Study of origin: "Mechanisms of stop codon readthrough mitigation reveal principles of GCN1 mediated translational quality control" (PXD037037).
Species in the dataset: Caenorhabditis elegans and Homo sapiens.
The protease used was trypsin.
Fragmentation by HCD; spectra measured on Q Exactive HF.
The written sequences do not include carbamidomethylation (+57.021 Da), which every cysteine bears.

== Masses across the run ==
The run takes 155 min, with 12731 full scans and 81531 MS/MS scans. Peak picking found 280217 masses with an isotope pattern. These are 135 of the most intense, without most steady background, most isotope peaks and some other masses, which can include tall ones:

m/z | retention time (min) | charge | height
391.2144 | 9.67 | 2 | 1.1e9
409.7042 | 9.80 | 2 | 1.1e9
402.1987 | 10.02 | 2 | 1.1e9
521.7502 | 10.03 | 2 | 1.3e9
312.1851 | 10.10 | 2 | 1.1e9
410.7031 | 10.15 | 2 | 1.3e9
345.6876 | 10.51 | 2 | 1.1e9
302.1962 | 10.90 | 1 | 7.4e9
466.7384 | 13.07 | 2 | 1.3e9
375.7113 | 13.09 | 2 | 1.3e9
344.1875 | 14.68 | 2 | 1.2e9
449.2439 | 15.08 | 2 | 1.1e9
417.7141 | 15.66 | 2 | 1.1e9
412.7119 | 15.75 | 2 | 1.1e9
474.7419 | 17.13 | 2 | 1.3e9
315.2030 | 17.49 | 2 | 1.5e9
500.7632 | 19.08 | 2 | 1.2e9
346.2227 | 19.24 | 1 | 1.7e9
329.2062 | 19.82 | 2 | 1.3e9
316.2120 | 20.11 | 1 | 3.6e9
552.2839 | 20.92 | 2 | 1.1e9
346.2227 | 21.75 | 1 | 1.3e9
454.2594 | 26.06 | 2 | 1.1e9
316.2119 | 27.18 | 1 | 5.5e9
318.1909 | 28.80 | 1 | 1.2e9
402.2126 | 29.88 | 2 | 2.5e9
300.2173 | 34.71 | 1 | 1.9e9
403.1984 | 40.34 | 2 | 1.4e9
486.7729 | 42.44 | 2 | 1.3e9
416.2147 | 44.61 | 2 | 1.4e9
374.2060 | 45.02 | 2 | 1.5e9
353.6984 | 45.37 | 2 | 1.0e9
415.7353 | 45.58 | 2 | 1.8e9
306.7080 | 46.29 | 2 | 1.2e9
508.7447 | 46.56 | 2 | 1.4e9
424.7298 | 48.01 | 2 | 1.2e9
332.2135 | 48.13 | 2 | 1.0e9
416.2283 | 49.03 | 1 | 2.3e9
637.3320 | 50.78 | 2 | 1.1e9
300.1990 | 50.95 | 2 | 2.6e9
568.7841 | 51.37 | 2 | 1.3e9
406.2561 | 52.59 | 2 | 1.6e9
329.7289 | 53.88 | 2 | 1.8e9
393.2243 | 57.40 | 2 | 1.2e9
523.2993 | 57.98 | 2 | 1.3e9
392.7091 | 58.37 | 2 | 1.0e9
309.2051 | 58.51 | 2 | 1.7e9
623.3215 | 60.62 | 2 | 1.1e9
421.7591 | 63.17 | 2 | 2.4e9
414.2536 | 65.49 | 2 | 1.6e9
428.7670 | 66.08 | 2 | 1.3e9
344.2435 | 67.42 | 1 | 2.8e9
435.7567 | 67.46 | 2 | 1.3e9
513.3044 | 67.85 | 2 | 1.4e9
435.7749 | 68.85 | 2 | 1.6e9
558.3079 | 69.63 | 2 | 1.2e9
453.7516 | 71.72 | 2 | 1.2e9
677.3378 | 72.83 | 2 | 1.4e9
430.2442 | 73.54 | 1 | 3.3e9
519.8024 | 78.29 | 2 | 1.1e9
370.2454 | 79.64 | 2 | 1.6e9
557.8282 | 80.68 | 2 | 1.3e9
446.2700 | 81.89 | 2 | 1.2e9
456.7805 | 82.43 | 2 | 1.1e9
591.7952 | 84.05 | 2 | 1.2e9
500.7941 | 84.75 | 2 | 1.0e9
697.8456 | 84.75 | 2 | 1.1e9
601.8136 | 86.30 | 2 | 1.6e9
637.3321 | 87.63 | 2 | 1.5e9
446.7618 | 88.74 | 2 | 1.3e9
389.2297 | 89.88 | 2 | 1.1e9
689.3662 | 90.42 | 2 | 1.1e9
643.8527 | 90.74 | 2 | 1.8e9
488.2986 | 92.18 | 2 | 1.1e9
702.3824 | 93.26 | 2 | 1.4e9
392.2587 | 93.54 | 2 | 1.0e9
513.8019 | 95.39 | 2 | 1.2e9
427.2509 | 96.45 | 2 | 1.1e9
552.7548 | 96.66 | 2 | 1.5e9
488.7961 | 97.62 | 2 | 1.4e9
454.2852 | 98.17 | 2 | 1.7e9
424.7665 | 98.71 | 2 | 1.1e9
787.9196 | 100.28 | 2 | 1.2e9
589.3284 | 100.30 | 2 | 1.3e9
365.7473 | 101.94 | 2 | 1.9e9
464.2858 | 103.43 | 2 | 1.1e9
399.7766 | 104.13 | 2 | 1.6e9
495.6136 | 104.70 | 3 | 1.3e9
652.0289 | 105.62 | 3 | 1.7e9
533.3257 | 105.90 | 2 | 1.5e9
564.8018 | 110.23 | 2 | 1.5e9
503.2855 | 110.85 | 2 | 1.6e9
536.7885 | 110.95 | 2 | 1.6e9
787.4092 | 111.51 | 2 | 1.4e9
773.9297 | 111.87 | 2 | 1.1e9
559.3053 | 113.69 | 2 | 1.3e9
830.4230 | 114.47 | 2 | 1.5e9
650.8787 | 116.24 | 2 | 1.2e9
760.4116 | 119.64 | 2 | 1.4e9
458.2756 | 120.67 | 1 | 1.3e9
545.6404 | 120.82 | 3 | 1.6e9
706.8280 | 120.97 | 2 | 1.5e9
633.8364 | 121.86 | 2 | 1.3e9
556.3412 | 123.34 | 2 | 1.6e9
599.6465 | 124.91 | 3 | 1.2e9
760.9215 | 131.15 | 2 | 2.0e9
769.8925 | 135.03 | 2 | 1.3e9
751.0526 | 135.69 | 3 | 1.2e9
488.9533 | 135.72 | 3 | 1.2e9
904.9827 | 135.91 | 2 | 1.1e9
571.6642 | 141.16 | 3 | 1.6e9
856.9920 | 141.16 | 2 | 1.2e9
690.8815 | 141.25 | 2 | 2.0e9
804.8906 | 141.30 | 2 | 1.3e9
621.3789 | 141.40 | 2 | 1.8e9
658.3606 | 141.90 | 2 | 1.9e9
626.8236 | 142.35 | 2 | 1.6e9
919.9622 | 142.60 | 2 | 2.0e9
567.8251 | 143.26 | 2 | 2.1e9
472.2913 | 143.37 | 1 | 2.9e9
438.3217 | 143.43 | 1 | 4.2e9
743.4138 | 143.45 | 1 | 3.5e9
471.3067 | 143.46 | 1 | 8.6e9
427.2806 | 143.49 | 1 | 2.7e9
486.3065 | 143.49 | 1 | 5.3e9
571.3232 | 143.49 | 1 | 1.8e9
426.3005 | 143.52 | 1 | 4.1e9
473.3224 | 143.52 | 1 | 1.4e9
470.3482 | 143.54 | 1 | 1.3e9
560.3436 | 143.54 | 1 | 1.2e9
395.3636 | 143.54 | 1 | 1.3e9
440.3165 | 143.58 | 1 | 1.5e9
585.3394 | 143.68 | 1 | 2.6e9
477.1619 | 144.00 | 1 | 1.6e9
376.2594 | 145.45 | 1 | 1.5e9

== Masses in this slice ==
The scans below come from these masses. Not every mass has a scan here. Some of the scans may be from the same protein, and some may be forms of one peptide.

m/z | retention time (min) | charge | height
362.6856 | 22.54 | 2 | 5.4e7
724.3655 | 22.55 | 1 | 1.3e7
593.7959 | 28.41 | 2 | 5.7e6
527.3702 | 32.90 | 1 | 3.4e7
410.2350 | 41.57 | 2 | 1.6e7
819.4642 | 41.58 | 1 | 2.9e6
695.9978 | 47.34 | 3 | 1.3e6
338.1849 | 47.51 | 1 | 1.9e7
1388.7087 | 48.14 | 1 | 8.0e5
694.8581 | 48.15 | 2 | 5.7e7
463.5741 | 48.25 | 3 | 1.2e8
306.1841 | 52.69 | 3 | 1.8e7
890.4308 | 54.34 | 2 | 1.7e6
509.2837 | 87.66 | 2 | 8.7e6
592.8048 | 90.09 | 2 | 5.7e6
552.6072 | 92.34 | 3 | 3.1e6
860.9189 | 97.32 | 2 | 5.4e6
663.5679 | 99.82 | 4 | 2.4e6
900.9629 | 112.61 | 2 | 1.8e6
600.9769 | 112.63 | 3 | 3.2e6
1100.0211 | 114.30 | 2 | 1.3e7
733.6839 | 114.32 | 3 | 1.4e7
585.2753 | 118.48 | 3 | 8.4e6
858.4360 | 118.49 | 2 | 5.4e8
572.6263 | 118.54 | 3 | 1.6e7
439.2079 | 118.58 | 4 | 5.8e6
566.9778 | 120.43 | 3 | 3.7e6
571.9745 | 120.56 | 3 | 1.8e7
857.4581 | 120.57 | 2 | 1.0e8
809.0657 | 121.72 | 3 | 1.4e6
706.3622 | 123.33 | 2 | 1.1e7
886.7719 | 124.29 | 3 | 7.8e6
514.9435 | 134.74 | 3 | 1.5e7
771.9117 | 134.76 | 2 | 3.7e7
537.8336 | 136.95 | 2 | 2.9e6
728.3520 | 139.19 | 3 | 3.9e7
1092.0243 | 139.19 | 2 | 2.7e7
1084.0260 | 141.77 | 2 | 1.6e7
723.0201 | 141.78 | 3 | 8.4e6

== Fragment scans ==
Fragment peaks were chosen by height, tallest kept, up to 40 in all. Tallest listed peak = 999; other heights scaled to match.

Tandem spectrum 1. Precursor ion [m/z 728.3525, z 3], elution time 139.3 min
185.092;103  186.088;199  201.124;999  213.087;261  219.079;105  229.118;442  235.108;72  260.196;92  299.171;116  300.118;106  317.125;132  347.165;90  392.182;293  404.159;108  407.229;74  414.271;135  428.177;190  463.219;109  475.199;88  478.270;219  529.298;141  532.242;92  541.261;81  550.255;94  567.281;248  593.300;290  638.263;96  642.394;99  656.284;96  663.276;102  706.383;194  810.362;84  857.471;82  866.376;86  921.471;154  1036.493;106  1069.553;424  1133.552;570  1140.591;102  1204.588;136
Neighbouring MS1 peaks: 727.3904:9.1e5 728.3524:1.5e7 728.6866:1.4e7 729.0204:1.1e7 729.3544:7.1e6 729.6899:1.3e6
Ion assignments: {"y2 +IK": 260.196, "y3 +M(ox)": 407.229, "y4 +A": 478.270, "y5 +D": 593.300, "y6 +I": 706.383, "y8 +SQ": 921.471, "y9 +D": 1036.493, "y10 +P": 1133.552, "y10++": 567.281, "y11 +A": 1204.588, "b2 +DL": 229.118, "b3 +Y": 392.182, "b4 +A": 463.219, "b5 +S": 550.255, "b8 +MGQ": 866.376, "y4-CH4SO": 414.271, "y5-CH4SO": 529.298, "y8-CH4SO": 857.471, "y10-CH4SO": 1069.553, "y11-CH4SO": 1140.591, "b5-H2O": 532.242, "b6-H2O": 663.276, "a2": 201.124, "PD-CO internal": 185.092, "GQ internal": 186.088, "PD internal": 213.087, "SM internal": 219.079, "YA internal": 235.108, "GQI internal": 299.171, "PDS internal": 300.118, "MGQ internal": 317.125, "SMGQ internal": 404.159, "PDSQ internal": 428.177, "PDSQI internal": 541.261}
Interpretation: DLYASMGQIAPDSQIDAM(ox)IK 99%
Protein: Myosin regulatory light chain 2 (mlc-2, P19626) (or a close relative)

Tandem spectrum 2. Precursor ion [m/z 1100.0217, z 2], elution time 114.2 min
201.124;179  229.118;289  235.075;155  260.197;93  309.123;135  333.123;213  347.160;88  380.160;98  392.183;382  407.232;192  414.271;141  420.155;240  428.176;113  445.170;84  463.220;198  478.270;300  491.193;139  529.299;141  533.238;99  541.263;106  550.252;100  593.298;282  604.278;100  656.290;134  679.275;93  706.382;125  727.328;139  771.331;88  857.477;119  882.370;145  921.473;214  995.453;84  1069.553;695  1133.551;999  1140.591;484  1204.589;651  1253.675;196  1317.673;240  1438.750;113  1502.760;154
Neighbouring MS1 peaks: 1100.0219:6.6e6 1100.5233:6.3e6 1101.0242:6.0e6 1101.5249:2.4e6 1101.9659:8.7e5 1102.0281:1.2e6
Relative to scan 1, the neutral mass is about 15.99 Da heavier. The peaks in common include scan 1's y2, y3, y4, y5, y6, y8, y10 and y11. Moved by the same mass: that scan's b8 to 882.370.
Ion assignments: {"y2 +IK": 260.197, "y3 +M(ox)": 407.232, "y4 +A": 478.270, "y5 +D": 593.298, "y6 +I": 706.382, "y8 +SQ": 921.473, "y10 +PD": 1133.551, "y11 +A": 1204.589, "y12 +I": 1317.673, "y14 +GQ": 1502.760, "b2 +DL": 229.118, "b3 +Y": 392.183, "b4 +A": 463.220, "b5 +S": 550.252, "b8 +M(ox)GQ": 882.370, "b9 +I": 995.453, "y4-CH4SO": 414.271, "y5-CH4SO": 529.299, "y8-CH4SO": 857.477, "y10-CH4SO": 1069.553, "y11-CH4SO": 1140.591, "y12-CH4SO": 1253.675, "y14-CH4SO": 1438.750, "b6-H2O": 679.275, "a2": 201.124, "SM(ox) internal": 235.075, "M(ox)GQ internal": 333.123, "SM(ox)GQ internal": 420.155, "PDSQ internal": 428.176, "PDSQI internal": 541.263, "PDSQID internal": 656.290}
Interpretation: DLYASM(ox)GQIAPDSQIDAM(ox)IK 99%
Protein: Myosin regulatory light chain 2 (mlc-2, P19626) (or a close relative)

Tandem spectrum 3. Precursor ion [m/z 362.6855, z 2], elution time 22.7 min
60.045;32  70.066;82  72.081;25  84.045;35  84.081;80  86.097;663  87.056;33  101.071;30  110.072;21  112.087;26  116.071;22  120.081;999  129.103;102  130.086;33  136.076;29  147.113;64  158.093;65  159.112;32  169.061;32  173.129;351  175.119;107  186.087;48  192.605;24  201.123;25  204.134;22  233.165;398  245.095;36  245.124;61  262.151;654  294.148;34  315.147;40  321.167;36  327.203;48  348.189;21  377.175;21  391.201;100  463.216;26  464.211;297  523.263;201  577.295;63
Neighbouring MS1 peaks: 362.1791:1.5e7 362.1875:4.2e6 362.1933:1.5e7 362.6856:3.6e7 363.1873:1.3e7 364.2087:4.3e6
Ion assignments: {"y1 +K": 147.113, "y2 +G": 204.134, "y4 +SG": 348.189, "b3 +YVN": 377.175, "b4 +S": 464.211, "y1-H2O": 129.103, "y1-NH3": 130.086, "b2-H2O": 245.124, "imm. S": 60.045, "imm. V": 72.081, "imm. K-NH3": 84.081, "imm. N": 87.056, "imm. Y": 136.076}
Interpretation: YVNSGGK 90%
Protein: Zinc finger ZZ-type and EF-hand domain-containing protein 1 (ZZEF1, O43149, Homo sapiens)

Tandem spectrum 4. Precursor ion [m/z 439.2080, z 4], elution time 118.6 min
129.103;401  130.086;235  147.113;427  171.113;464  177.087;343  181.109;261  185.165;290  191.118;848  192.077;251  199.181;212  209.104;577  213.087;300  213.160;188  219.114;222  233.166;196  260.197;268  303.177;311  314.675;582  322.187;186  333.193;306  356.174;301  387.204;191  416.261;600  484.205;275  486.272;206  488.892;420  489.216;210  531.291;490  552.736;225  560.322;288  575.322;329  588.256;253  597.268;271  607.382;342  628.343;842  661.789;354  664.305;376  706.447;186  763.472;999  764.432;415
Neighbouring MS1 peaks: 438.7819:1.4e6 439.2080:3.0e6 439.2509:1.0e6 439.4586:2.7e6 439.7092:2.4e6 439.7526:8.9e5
Ion assignments: no assignments
Interpretation: no peptide assigned

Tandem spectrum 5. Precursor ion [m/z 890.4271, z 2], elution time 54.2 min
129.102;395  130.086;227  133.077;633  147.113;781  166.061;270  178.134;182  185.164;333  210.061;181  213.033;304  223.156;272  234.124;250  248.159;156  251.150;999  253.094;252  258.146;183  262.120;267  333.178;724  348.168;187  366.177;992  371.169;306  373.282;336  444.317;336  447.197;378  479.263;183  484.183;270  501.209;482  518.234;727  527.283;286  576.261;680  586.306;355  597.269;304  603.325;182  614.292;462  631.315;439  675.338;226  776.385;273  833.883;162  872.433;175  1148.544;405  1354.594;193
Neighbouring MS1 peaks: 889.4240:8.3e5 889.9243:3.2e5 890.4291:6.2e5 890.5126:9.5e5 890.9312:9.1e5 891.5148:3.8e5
Ion assignments: no assignments
Interpretation: not identified

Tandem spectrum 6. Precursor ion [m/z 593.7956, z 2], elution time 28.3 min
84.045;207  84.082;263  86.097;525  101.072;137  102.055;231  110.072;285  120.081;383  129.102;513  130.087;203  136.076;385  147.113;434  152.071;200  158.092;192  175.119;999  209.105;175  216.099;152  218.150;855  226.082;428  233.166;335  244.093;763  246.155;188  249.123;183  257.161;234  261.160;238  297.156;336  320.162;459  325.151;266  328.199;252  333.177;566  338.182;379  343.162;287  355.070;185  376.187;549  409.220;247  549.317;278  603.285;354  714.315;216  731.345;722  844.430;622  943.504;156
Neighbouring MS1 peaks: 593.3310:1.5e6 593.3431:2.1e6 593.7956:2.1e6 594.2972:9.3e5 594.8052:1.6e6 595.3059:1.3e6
Ion assignments: {"y1 +R": 175.119, "y2 +A": 246.155, "y5 +NNE": 603.285, "y6 +Q": 731.345, "y7 +I": 844.430, "y8 +V": 943.504, "b2 +EN": 244.093, "b3 +V": 343.162, "y1-NH3": 158.092, "y6-NH3": 714.315, "b2-H2O": 226.082, "b3-H2O": 325.151, "a1": 102.055, "a2": 216.099, "imm. E-H2O": 84.045, "imm. L/I": 86.097, "imm. Q": 101.072}
Interpretation: ENVIQNNEAR 99%
Protein: CCCH-type zinc finger protein oma-2 (oma-2, Q23359)

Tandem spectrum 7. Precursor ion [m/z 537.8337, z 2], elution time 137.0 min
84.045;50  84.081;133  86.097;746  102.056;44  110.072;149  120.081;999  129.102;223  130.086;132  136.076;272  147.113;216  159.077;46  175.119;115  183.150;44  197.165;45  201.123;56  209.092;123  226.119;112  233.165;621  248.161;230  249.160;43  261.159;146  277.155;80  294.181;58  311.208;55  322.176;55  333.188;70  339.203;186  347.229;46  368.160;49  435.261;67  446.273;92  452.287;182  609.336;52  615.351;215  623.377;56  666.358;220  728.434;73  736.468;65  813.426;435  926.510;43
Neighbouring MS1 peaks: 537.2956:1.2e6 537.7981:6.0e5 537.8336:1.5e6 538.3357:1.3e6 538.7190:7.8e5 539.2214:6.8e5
Ion assignments: {"y1 +K": 147.113, "y3 +SI": 347.229, "y5 +YL": 623.377, "b4": 339.203, "b5 +I": 452.287, "b6 +Y": 615.351, "b7 +L": 728.434, "y1-H2O": 129.102, "y1-NH3": 130.086, "a2": 183.150, "a4": 311.208, "PGA internal": 226.119, "imm. K-NH3": 84.081, "imm. L/I": 86.097, "imm. Y": 136.076}
Interpretation: IPGAIYLSIK 98%
Protein: Zinc finger ZZ-type and EF-hand domain-containing protein 1 (ZZEF1, O43149, Homo sapiens)

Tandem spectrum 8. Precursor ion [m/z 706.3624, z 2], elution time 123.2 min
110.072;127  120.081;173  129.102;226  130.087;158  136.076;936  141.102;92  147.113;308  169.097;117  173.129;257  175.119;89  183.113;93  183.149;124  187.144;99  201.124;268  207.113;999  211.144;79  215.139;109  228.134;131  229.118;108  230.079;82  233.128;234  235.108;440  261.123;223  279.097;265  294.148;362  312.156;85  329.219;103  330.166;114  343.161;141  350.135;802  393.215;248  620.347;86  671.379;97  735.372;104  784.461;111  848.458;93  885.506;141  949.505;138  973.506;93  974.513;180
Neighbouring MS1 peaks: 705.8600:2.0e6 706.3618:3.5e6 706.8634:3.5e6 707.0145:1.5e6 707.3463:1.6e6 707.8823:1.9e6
Ion assignments: {"y1 +K": 147.113, "y2 +M(ox)": 294.148, "y3 +V": 393.215, "y5 +NI": 620.347, "y6 +D": 735.372, "y7 +L": 848.458, "y8 +T": 949.505, "b2 +AY": 235.108, "b3 +D": 350.135, "y1-H2O": 129.102, "y1-NH3": 130.087, "y3-CH4SO": 329.219, "y7-CH4SO": 784.461, "y8-CH4SO": 885.506, "a2": 207.113, "LT-CO internal": 187.144, "DL-CO internal": 201.124, "LT internal": 215.139, "NI internal": 228.134, "DL internal": 229.118, "DN internal": 230.079, "YD internal": 279.097, "DLT-H2O internal": 312.156, "DLT internal": 330.166, "LDN internal": 343.161, "imm. Y": 136.076}
Interpretation: AYDLTLDNIVM(ox)K 99%
Protein: Piwi domain-containing protein (csr-1, H2KZD5)

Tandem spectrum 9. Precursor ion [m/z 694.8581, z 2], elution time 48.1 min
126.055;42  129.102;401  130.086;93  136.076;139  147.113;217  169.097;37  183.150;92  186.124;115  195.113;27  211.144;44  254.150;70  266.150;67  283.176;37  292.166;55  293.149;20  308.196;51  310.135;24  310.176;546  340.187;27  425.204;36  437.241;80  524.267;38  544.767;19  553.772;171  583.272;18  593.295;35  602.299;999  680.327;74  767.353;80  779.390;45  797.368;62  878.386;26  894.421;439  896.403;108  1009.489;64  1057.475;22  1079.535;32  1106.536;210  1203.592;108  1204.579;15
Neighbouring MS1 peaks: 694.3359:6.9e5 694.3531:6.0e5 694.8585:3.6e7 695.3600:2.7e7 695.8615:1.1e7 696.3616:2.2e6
Ion assignments: {"y1 +K": 147.113, "y2 +Y": 310.176, "y3 +D": 425.204, "y4 +V": 524.267, "y7 +GGE": 767.353, "y8 +E": 896.403, "y9 +I": 1009.489, "y10 +P": 1106.536, "y10++": 553.772, "y11 +P": 1203.592, "y11++": 602.299, "b2 +GK": 186.124, "b3 +P": 283.176, "b7++": 340.187, "b11": 1079.535, "y1-H2O": 129.102, "y1-NH3": 130.086, "y2-H2O": 292.166, "y2-NH3": 293.149, "y8-H2O": 878.386, "y10-H2O++": 544.767, "y11-H2O++": 593.295, "b2-NH3": 169.097, "b3-NH3": 266.150, "PI-CO internal": 183.150, "PP internal": 195.113, "PI internal": 211.144, "PPI internal": 308.196, "PPIE internal": 437.241, "PIEGGE internal": 583.272, "imm. Y": 136.076}
Interpretation: GKPPIEGGEVDYK 99%
Protein: Myosin regulatory light chain 2 (mlc-2, P19626) (or a close relative)

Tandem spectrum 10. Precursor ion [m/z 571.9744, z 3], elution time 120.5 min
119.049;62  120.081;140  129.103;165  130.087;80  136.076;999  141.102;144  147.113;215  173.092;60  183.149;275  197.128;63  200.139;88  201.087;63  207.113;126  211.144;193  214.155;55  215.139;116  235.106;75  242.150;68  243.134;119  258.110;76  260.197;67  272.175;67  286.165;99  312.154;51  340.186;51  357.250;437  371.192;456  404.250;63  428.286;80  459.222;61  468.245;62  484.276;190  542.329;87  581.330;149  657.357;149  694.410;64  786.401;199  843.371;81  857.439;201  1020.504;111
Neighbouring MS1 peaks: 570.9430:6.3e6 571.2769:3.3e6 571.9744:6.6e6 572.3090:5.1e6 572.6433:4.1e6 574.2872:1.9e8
Ion assignments: {"y1 +K": 147.113, "y2 +L": 260.197, "y3 +P": 357.250, "y4 +A": 428.286, "y5 +N": 542.329, "y6 +D": 657.357, "y7 +E": 786.401, "y8 +A": 857.439, "y9 +Y": 1020.504, "b2 +IE": 243.134, "b3 +Q": 371.192, "b4 +L": 484.276, "b5 +P": 581.330, "b6 +I": 694.410, "y1-H2O": 129.103, "y1-NH3": 130.087, "a2": 215.139, "AE-CO internal": 173.092, "LP-CO internal": 183.149, "AE internal": 201.087, "YA-CO internal": 207.113, "LP internal": 211.144, "QL-CO internal": 214.155, "YA internal": 235.106, "QL internal": 242.150, "EQ internal": 258.110, "EQLP internal": 468.245, "imm. Y": 136.076}
Interpretation: IEQLPIYAEDNAPLK 99%
Protein: MICOS complex subunit MIC27 (moma-1, Q21154)

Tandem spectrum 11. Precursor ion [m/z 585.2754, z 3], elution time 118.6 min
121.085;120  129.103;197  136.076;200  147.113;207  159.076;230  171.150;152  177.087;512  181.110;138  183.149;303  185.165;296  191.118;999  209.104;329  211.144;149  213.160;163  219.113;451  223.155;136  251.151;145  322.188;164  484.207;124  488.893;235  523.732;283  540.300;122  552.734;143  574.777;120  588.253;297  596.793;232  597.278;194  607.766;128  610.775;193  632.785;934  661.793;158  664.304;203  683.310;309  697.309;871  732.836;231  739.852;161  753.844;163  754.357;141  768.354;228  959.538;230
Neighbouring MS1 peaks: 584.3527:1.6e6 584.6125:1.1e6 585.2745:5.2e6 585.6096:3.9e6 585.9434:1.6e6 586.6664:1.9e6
Ion assignments: {"y2 +SA": 177.087, "y14++": 732.836, "y14+++": 488.893, "y15++ +A": 768.354, "b2 +AF": 219.113, "b5 +AHL": 540.300, "b12++": 632.785, "b13++ +E": 697.309, "b14++ +L": 753.844, "y2-H2O": 159.076, "a2": 191.118, "AH-CO internal": 181.110, "AH internal": 209.104, "HL-CO internal": 223.155, "HL internal": 251.151, "AHL internal": 322.188}
Interpretation: AFAHLITTGAQDELASA and a calcium ion in place of two protons (+37.947 Da), position not fixed by the fragments 40%
Protein: Myosin regulatory light chain 2 (mlc-2, P19626) (or a close relative), if the peptide is right

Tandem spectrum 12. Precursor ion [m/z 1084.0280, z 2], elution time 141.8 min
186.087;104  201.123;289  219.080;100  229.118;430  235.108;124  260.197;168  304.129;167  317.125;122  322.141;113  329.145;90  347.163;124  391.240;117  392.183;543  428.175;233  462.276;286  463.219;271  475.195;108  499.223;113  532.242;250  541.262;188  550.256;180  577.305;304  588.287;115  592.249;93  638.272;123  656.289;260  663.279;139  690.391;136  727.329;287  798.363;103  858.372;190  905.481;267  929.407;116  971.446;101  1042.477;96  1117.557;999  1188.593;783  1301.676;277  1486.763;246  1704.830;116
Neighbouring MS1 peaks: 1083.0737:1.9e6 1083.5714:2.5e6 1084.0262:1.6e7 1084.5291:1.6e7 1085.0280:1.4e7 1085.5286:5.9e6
Relative to scan 1, the neutral mass is about 15.99 Da lighter. Recurring here: scan 1's b2, b3, b4, b5 and y2. Shifted by that mass: that scan's y3 to 391.240, y4 to 462.276, y5 to 577.305, y6 to 690.391, y8 to 905.481.
Ion assignments: {"y2 +IK": 260.197, "y3 +M": 391.240, "y4 +A": 462.276, "y5 +D": 577.305, "y6 +I": 690.391, "y8 +SQ": 905.481, "y10 +PD": 1117.557, "y11 +A": 1188.593, "y12 +I": 1301.676, "y14 +GQ": 1486.763, "y16 +SM": 1704.830, "b2 +DL": 229.118, "b3 +Y": 392.183, "b4 +A": 463.219, "b5 +S": 550.256, "b5-H2O": 532.242, "b6-H2O": 663.279, "a2": 201.123, "GQ internal": 186.087, "SM internal": 219.080, "YA internal": 235.108, "YAS-H2O internal": 304.129, "YAS internal": 322.141, "PDSQI internal": 541.262, "PDSQID internal": 656.289}
Interpretation: DLYASMGQIAPDSQIDAMIK 99%
Protein: Myosin regulatory light chain 2 (mlc-2, P19626) (or a close relative)

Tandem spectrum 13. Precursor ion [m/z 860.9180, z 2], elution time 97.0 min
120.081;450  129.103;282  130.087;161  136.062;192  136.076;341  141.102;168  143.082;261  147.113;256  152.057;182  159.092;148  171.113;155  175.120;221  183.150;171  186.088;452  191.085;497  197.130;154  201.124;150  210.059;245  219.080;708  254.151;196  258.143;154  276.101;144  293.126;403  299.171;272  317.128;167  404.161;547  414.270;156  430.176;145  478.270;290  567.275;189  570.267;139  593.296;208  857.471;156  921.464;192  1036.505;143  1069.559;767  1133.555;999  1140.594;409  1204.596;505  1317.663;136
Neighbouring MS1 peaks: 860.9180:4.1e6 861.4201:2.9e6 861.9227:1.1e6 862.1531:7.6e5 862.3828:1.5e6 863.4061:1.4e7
Relative to scan 1, this peptide measures about 462.21 Da lighter. Shared peaks include that scan's y4, y5, y8, y9, y10, y10++ and y11. Shifted by that mass: that scan's b8 to 404.161 (b4 here).
Ion assignments: {"y1 +K": 147.113, "y4 +AM(ox)I": 478.270, "y5 +D": 593.296, "y8 +SQI": 921.464, "y9 +D": 1036.505, "y10 +P": 1133.555, "y10++": 567.275, "y11 +A": 1204.596, "y12 +I": 1317.663, "b2 +SM": 219.080, "b3 +G": 276.101, "b4 +Q": 404.161, "y1-H2O": 129.103, "y1-NH3": 130.087, "y4-CH4SO": 414.270, "y8-CH4SO": 857.471, "y10-CH4SO": 1069.559, "y11-CH4SO": 1140.594, "b6-H2O": 570.267, "a2": 191.085, "GQ internal": 186.088, "GQI internal": 299.171, "MGQ internal": 317.128}
Interpretation: SMGQIAPDSQIDAM(ox)IK 99%
Protein: Myosin regulatory light chain 2 (mlc-2, P19626) (or a close relative)

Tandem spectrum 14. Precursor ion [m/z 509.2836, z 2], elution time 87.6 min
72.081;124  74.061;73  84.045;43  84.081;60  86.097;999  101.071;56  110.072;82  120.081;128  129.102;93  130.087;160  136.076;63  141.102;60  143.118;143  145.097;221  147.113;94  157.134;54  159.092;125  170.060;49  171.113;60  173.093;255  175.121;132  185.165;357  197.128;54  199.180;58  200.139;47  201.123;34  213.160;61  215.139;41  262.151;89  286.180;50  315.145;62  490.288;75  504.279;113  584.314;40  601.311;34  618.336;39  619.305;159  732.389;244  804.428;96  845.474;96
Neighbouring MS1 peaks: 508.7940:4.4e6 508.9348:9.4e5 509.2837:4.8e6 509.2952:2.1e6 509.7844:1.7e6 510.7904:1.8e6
Ion assignments: {"y1 +R": 175.121, "y2 +S": 262.151, "y4 +LE": 504.279, "y5 +D": 619.305, "y6 +L": 732.389, "y7 +I": 845.474, "b2 +TA": 173.093, "b3 +I": 286.180, "a1": 74.061, "a2": 145.097, "imm. E-H2O": 84.045, "imm. L/I": 86.097}
Interpretation: TAILDLESR 99%
Protein: Major sperm protein (tag-267, Q23205)

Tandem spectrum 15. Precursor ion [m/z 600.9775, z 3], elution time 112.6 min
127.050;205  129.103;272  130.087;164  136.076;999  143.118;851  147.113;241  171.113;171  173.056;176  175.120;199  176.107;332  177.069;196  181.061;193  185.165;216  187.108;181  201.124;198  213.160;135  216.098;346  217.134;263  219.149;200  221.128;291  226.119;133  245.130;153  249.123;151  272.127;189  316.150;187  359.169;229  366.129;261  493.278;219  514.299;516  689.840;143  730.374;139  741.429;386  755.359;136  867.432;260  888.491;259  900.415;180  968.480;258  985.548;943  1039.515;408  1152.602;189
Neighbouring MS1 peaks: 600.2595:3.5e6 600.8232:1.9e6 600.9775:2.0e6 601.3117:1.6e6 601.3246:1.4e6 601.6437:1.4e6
Ion assignments: {"y4": 514.299, "y6 +ES": 730.374, "y7 +H": 867.432, "y8 +T": 968.480, "y9 +A": 1039.515, "y10 +I": 1152.602, "b2 +GI": 171.113, "a2": 143.118, "SDI internal": 316.150, "YSD internal": 366.129, "imm. Y": 136.076}
Interpretation: GIYSDIIATHESRPEI 90%
Protein: CHK kinase-like domain-containing protein (CELE_F49C12.7, Q20584)

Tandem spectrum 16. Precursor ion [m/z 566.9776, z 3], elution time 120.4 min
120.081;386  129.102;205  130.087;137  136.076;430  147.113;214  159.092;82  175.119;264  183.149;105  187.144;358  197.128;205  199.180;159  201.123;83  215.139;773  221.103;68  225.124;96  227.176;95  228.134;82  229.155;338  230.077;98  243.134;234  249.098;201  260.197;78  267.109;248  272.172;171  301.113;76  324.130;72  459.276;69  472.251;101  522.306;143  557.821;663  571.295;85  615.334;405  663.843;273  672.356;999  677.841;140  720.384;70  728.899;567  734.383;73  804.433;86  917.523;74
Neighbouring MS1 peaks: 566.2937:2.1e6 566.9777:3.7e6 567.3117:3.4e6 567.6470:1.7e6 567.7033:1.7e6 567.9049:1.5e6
Ion assignments: {"y1 +R": 175.119, "y3 +QR": 459.276, "y8++": 522.306, "y9++ +A": 557.821, "y10++ +D": 615.334, "y11++ +N": 672.356, "y12++ +I": 728.899, "b2 +EL": 243.134, "y4-NH3": 571.295, "y11-NH3++": 663.843, "y12-NH3++": 720.384, "b2-H2O": 225.124, "a2": 215.139, "LI-CO internal": 199.180, "LI internal": 227.176, "IN internal": 228.134, "ND internal": 230.077, "NDA internal": 301.113}
Interpretation: ELINDATQLLEQRR 99%
Protein: Probable ribosome biogenesis protein RLP24 (rsl-24D1, Q17606)

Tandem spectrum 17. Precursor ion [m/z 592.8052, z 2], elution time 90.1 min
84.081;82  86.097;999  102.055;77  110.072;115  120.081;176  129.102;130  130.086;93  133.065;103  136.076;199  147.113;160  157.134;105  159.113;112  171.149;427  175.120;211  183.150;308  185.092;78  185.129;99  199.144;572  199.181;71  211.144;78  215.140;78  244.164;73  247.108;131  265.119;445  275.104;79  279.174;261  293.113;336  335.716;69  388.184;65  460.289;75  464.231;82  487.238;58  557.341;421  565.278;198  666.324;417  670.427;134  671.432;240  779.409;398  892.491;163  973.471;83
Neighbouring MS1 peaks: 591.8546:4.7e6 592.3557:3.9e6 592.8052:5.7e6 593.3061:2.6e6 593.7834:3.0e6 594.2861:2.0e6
Ion assignments: {"y1 +R": 175.120, "y4 +MSA": 464.231, "y5 +T": 565.278, "y6 +T": 666.324, "y7 +L": 779.409, "y8 +I": 892.491, "b2 +EY": 293.113, "b2-H2O": 275.104, "b3-H2O": 388.184, "a1": 102.055, "a2": 265.119, "LT internal": 215.140, "imm. L/I": 86.097, "imm. Y": 136.076}
Interpretation: EYILTTMSAR 99%
Protein: Piwi domain-containing protein (csr-1, H2KZD5)

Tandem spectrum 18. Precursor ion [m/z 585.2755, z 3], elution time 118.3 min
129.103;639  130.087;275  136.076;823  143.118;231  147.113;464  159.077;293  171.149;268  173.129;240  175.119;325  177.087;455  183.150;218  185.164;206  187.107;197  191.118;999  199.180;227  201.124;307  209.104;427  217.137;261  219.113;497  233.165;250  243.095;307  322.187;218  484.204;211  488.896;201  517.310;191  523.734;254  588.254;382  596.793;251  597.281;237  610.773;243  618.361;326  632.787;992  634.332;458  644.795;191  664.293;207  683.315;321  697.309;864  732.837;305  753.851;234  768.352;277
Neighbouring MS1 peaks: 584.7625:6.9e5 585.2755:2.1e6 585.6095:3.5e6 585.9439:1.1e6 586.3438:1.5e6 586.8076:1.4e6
Ion assignments: {"y2 +SA": 177.087, "y14++": 732.837, "y14+++": 488.896, "y15++ +A": 768.352, "b2 +AF": 219.113, "b13++": 697.309, "b14++ +L": 753.851, "y2-H2O": 159.077, "a2": 191.118, "AHL internal": 322.187}
Interpretation: AFAHLITTGAQDELASA plus a calcium ion in place of two protons (+37.947 Da), site not determined 40%
Protein: Myosin regulatory light chain 2 (mlc-2, P19626) (or a close relative), if the peptide is right

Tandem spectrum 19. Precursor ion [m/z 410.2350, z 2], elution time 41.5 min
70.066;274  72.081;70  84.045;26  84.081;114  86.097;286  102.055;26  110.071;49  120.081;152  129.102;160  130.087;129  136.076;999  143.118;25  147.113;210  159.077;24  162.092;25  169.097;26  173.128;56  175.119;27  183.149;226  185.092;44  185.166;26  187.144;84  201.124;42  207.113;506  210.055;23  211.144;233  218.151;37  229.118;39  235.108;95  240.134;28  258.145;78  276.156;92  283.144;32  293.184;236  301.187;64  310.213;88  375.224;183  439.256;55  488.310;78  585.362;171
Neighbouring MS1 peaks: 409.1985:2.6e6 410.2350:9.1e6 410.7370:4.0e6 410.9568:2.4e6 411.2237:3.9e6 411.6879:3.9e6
Ion assignments: {"y1 +K": 147.113, "y2 +E": 276.156, "y3 +V": 375.224, "y4 +I": 488.310, "y5 +P": 585.362, "y5++": 293.184, "b2 +YA": 235.108, "y1-H2O": 129.102, "y1-NH3": 130.087, "y2-H2O": 258.145, "a2": 207.113, "AP internal": 169.097, "PI-CO internal": 183.149, "VE-CO internal": 201.124, "PI internal": 211.144, "VE internal": 229.118, "PIV internal": 310.213, "PIVE internal": 439.256, "imm. P": 70.066, "imm. V": 72.081, "imm. E-H2O": 84.045, "imm. K-NH3": 84.081, "imm. L/I": 86.097, "imm. E": 102.055, "imm. Y": 136.076}
Interpretation: YAPIVEK 99%
Protein: Probable glutathione S-transferase gst-36 (gst-36, Q09607) (or a close relative)

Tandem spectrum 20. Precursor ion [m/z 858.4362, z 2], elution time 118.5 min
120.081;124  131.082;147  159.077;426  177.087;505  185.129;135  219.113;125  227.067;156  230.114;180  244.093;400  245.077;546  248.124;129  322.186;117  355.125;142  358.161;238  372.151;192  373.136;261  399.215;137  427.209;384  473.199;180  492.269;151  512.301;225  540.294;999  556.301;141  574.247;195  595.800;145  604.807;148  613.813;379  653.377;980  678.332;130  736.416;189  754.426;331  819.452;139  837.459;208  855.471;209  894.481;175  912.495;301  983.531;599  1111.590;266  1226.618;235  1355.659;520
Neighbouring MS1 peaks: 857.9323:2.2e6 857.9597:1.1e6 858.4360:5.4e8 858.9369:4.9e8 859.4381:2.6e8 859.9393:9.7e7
Ion assignments: {"y2 +SA": 177.087, "y3 +A": 248.124, "b2 +AF": 219.113, "b4 +AH": 427.209, "b5 +L": 540.294, "b6 +I": 653.377, "b7 +T": 754.426, "b8 +T": 855.471, "b9 +G": 912.495, "b10 +A": 983.531, "b10++": 492.269, "b11 +Q": 1111.590, "b11++": 556.301, "b12 +D": 1226.618, "b12++": 613.813, "b13 +E": 1355.659, "b13++": 678.332, "y2-H2O": 159.077, "y3-H2O": 230.114, "b7-H2O": 736.416, "b8-H2O": 837.459, "b9-H2O": 894.481, "b12-H2O++": 604.807, "a4": 399.215, "a5": 512.301, "LA internal": 185.129, "DE-H2O internal": 227.067, "QD internal": 244.093, "DE internal": 245.077, "AHL internal": 322.186, "QDE-H2O internal": 355.125, "DEL internal": 358.161, "GAQD internal": 372.151, "QDE internal": 373.136, "imm. F": 120.081}
Interpretation: AFAHLITTGAQDELASA 99%
Protein: Myosin regulatory light chain 2 (mlc-2, P19626) (or a close relative)

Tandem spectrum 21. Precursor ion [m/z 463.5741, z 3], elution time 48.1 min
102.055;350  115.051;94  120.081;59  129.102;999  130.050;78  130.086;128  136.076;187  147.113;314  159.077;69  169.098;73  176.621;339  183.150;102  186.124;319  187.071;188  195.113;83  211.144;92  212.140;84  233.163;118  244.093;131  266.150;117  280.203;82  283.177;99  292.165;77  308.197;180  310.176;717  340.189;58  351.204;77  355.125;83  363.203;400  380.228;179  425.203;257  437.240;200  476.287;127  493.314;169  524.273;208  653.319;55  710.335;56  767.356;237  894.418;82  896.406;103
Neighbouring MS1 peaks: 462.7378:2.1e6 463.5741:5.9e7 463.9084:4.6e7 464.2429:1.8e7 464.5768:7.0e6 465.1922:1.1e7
The same neutral mass as scan 9, in a different charge state and at about the same time. Shared peaks include that scan's b3, b7++, y1, y2, y3, y4, y7 and y8.
Ion assignments: {"y1 +K": 147.113, "y2 +Y": 310.176, "y3 +D": 425.203, "y4 +V": 524.273, "y5 +E": 653.319, "y6 +G": 710.335, "y7 +G": 767.356, "y8 +E": 896.406, "b2 +GK": 186.124, "b3 +P": 283.177, "b4 +P": 380.228, "b5 +I": 493.314, "b7++ +EG": 340.189, "y1-H2O": 129.102, "y1-NH3": 130.086, "y2-H2O": 292.165, "b2-NH3": 169.098, "b3-NH3": 266.150, "b4-NH3": 363.203, "b5-NH3": 476.287, "GG internal": 115.051, "EG-CO internal": 159.077, "PI-CO internal": 183.150, "EG internal": 187.071, "PP internal": 195.113, "PI internal": 211.144, "EGG internal": 244.093, "PPI internal": 308.197, "PPIE internal": 437.240, "imm. E": 102.055, "imm. Y": 136.076}
Interpretation: GKPPIEGGEVDYK 99%
Protein: Myosin regulatory light chain 2 (mlc-2, P19626) (or a close relative)

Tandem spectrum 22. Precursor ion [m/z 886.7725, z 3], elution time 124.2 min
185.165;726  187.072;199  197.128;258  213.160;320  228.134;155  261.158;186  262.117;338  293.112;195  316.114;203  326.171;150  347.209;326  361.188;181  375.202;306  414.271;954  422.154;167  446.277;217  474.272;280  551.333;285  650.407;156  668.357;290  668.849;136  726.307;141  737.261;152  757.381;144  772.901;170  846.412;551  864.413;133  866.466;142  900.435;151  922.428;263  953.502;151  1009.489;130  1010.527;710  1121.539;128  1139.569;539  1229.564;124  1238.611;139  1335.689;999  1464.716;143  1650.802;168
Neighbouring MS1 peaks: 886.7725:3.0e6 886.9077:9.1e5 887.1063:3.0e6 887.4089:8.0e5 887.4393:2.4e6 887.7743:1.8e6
Ion assignments: {"y4": 414.271, "y5 +H": 551.333, "y6 +V": 650.407, "y8 +SE": 866.466, "y9 +S": 953.502, "y10 +G": 1010.527, "y11 +E": 1139.569, "y13 +PV": 1335.689, "y13++": 668.357, "y14 +E": 1464.716, "y16 +GE": 1650.802, "b2 +VL": 213.160, "b5 +GGF": 474.272, "y11-H2O": 1121.539, "a2": 185.165, "a5": 446.277, "EG internal": 187.072, "PV internal": 197.128, "LGG internal": 228.134, "FI internal": 261.158, "GGF internal": 262.117, "YE internal": 293.112, "EEG internal": 316.114, "EPV internal": 326.171, "LGGF internal": 375.202, "YEE internal": 422.154}
Interpretation: VLGGFIYEEGEEPVEGSSEVHPGLK 99%
Protein: Major sperm protein (tag-267, Q23205)

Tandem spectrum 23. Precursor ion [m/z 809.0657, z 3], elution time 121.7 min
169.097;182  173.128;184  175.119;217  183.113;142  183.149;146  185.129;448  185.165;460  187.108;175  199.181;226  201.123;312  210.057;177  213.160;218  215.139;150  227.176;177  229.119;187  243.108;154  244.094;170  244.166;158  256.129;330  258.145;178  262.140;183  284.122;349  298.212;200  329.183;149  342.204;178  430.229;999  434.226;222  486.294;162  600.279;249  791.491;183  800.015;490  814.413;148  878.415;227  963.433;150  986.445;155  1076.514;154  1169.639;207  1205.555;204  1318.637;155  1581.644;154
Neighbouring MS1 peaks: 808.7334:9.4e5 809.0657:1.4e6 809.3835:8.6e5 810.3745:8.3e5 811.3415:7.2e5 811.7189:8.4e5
Ion assignments: {"y2 +DK": 262.140, "y4 +PA": 430.229, "b2 +NQ": 243.108, "b6": 600.279, "b10-H2O": 878.415}
Interpretation: NQTGAQPGAAPGEVTEEMLIPADK isolated at M+1 60%
Protein: K Homology domain-containing protein (fubl-2, Q23487), if the peptide is right

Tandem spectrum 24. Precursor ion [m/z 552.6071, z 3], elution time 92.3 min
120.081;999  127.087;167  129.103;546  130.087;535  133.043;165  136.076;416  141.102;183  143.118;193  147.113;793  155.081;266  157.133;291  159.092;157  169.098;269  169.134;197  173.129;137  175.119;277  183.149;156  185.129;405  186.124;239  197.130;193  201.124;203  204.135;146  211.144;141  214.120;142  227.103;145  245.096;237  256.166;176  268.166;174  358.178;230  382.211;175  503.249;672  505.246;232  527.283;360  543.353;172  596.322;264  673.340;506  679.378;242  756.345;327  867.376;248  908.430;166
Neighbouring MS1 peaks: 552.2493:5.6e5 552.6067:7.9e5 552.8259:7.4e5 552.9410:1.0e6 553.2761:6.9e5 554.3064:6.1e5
Ion assignments: {"y1 +K": 147.113, "y6": 596.322, "y7 +C": 756.345, "b4": 505.246, "b6 +PA": 673.340, "y1-H2O": 129.103, "y1-NH3": 130.087, "y8-NH3": 867.376, "PAV internal": 268.166, "PM(ox)L internal": 358.178, "imm. F": 120.081, "imm. C(cam)": 133.043}
Interpretation: FPM(ox)LPAVQCGTGPHK 90%
Protein: Piwi domain-containing protein (csr-1, H2KZD5)

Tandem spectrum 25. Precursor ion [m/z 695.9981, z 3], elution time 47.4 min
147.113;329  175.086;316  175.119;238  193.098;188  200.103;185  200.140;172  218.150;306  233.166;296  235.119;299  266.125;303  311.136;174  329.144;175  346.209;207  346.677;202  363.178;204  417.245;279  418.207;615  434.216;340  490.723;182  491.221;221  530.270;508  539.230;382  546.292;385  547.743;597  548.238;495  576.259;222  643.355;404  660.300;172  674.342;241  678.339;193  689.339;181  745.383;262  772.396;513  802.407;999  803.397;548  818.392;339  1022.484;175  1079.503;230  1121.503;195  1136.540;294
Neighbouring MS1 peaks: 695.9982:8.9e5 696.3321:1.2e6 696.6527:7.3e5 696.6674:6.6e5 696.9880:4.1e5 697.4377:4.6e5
Ion assignments: {"y1 +K": 147.113, "y2 +A": 218.150, "y3 +Q": 346.209, "y4 +A": 417.245, "y5 +E": 546.292, "y6 +Q": 674.342, "y7 +A": 745.383, "y8 +G": 802.407, "y10 +GY": 1022.484, "y11 +G": 1079.503, "y12 +G": 1136.540, "b4": 434.216, "b12": 1121.503, "y2-H2O": 200.140, "AQE-H2O internal": 311.136, "AQE internal": 329.144, "PHQ internal": 363.178}
Interpretation: APHQPSGQFGGGYGAQEAQAK 99%
Protein: K Homology domain-containing protein (fubl-2, Q23487)

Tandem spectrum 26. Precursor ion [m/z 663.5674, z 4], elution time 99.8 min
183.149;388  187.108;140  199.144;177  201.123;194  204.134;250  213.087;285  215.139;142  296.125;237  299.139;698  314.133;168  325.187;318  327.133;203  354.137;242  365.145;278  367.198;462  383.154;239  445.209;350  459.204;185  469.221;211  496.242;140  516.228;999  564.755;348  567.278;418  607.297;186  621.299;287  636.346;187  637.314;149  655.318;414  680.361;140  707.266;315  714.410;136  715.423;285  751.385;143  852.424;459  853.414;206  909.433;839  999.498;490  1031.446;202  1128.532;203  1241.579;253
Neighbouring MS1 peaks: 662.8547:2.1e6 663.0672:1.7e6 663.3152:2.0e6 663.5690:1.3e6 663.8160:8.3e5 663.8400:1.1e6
Ion assignments: {"y2 +GK": 204.134, "y3 +Y": 367.198, "y4 +E": 496.242, "y5 +A": 567.278, "y6 +I": 680.361, "y9 +GGD": 909.433, "b7": 707.266, "b7++": 354.137, "b9++ +PI": 459.204, "b10 +N": 1031.446, "b10++": 516.228, "b11++ +P": 564.755, "b12 +L": 1241.579, "b12++": 621.299, "y2-NH3": 187.108, "PD internal": 213.087, "PDT-H2O internal": 296.125, "PDT internal": 314.133, "PIN internal": 325.187}
Interpretation: GGHHGNM(ox)PINPLPDTSVGGDIAEYGK isolated at M+2 80%
Protein: Piwi domain-containing protein (csr-1, H2KZD5), if the peptide is right

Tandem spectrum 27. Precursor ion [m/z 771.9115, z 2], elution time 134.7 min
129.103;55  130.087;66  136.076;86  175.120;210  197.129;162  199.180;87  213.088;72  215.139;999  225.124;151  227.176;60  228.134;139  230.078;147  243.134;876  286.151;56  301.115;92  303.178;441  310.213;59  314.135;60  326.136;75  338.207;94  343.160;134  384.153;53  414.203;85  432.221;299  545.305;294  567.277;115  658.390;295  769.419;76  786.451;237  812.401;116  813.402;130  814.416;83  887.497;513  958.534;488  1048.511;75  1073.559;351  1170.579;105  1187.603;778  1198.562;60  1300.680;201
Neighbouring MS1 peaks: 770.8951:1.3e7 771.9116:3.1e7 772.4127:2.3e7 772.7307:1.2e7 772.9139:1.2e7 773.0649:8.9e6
Against scan 16, this peptide measures about 156.10 Da lighter. Recurring here: scan 16's b2 and y1. Shifted by that mass: that scan's y3 to 303.178 (y2 here).
Ion assignments: {"y1 +R": 175.120, "y2 +Q": 303.178, "y3 +E": 432.221, "y4 +L": 545.305, "y5 +L": 658.390, "y6 +Q": 786.451, "y7 +T": 887.497, "y8 +A": 958.534, "y9 +D": 1073.559, "y10 +N": 1187.603, "y11 +I": 1300.680, "b2 +EL": 243.134, "y2-NH3": 286.151, "y6-NH3": 769.419, "y10-NH3": 1170.579, "b2-H2O": 225.124, "b3-H2O": 338.207, "b5-H2O": 567.277, "a2": 215.139, "LI-CO internal": 199.180, "LI internal": 227.176, "IN internal": 228.134, "ND internal": 230.078, "NDA internal": 301.115, "IND internal": 343.160}
Interpretation: ELINDATQLLEQR 99%
Protein: Probable ribosome biogenesis protein RLP24 (rsl-24D1, Q17606)

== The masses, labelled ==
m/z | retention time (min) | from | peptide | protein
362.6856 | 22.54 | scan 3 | YVNSGGK | ZZEF1
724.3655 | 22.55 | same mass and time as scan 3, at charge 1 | YVNSGGK | ZZEF1
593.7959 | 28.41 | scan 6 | ENVIQNNEAR | oma-2
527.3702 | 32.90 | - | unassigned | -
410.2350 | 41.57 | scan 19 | YAPIVEK | gst-36 (or a close relative)
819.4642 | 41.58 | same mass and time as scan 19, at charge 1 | YAPIVEK | gst-36 (or a close relative)
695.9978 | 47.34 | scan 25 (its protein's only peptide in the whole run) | APHQPSGQFGGGYGAQEAQAK | fubl-2 (rests on one peptide)
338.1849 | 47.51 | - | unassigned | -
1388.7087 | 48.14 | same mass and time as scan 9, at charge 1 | GKPPIEGGEVDYK | mlc-2 (or a close relative)
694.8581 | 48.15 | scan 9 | GKPPIEGGEVDYK | mlc-2 (or a close relative)
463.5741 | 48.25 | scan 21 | GKPPIEGGEVDYK | mlc-2 (or a close relative)
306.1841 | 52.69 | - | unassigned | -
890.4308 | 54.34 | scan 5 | unassigned | -
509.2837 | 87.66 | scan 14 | TAILDLESR | tag-267
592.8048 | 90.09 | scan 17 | EYILTTMSAR | csr-1
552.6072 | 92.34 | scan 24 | FPM(ox)LPAVQCGTGPHK | csr-1
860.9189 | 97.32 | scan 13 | SMGQIAPDSQIDAM(ox)IK | mlc-2 (or a close relative)
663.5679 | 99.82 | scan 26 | GGHHGNM(ox)PINPLPDTSVGGDIAEYGK isolated at M+2 (uncertain) | csr-1, if the peptide is right
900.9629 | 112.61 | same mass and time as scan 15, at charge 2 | GIYSDIIATHESRPEI | CHK kinase-like domain-containing protein (Q20584)
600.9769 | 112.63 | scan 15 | GIYSDIIATHESRPEI | CHK kinase-like domain-containing protein (Q20584)
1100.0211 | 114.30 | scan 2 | DLYASM(ox)GQIAPDSQIDAM(ox)IK | mlc-2 (or a close relative)
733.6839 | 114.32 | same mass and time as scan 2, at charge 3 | DLYASM(ox)GQIAPDSQIDAM(ox)IK | mlc-2 (or a close relative)
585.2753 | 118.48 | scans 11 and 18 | AFAHLITTGAQDELASA with a calcium ion in place of two protons (+37.947 Da) (unlocalised) (only a guess) | mlc-2 (or a close relative), if the peptide is right
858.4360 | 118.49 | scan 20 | AFAHLITTGAQDELASA | mlc-2 (or a close relative)
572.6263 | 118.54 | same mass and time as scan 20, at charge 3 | AFAHLITTGAQDELASA | mlc-2 (or a close relative)
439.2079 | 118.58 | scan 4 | unassigned | -
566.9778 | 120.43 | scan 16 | ELINDATQLLEQRR | rsl-24D1
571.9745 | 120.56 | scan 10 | IEQLPIYAEDNAPLK | moma-1
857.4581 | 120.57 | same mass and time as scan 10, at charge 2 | IEQLPIYAEDNAPLK | moma-1
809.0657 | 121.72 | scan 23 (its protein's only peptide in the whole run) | NQTGAQPGAAPGEVTEEMLIPADK isolated at M+1 (uncertain) | fubl-2, if the peptide is right (rests on one peptide)
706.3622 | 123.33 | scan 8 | AYDLTLDNIVM(ox)K | csr-1
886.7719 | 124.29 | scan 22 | VLGGFIYEEGEEPVEGSSEVHPGLK | tag-267
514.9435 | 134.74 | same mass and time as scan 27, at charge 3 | ELINDATQLLEQR | rsl-24D1
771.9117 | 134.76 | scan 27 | ELINDATQLLEQR | rsl-24D1
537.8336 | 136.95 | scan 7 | IPGAIYLSIK | ZZEF1
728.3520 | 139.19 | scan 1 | DLYASMGQIAPDSQIDAM(ox)IK | mlc-2 (or a close relative)
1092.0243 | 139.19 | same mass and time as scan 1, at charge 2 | DLYASMGQIAPDSQIDAM(ox)IK | mlc-2 (or a close relative)
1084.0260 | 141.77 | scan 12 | DLYASMGQIAPDSQIDAMIK | mlc-2 (or a close relative)
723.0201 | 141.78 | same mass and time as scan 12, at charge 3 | DLYASMGQIAPDSQIDAMIK | mlc-2 (or a close relative)

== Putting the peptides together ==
- Scans 1, 2, 9, 12, 13, 20 and 21: 4 peptides of Myosin regulatory light chain 2 (mlc-2, P19626). These scans cover residues 51-70 and 141-170 of its 170 residues. Each could also come from a close relative. Scans 11 and 18 may belong here too.
- Scans 3 and 7: 2 peptides of Zinc finger ZZ-type and EF-hand domain-containing protein 1 (ZZEF1, O43149, Homo sapiens). These scans cover residues 1358-1364 and 2720-2729 of its 2961 residues.
- Scans 8, 17 and 24: 3 peptides of Piwi domain-containing protein (csr-1, H2KZD5). These scans cover residues 203-212, 472-486 and 726-737 of its 1030 residues. Scan 26 may belong here too.
- Scans 14 and 22: 2 peptides of Major sperm protein (tag-267, Q23205). These scans cover residues 131-155 and 160-168 of its 196 residues.
- Scans 16 and 27: 2 peptides of Probable ribosome biogenesis protein RLP24 (rsl-24D1, Q17606). These scans cover residues 62-75 of its 162 residues.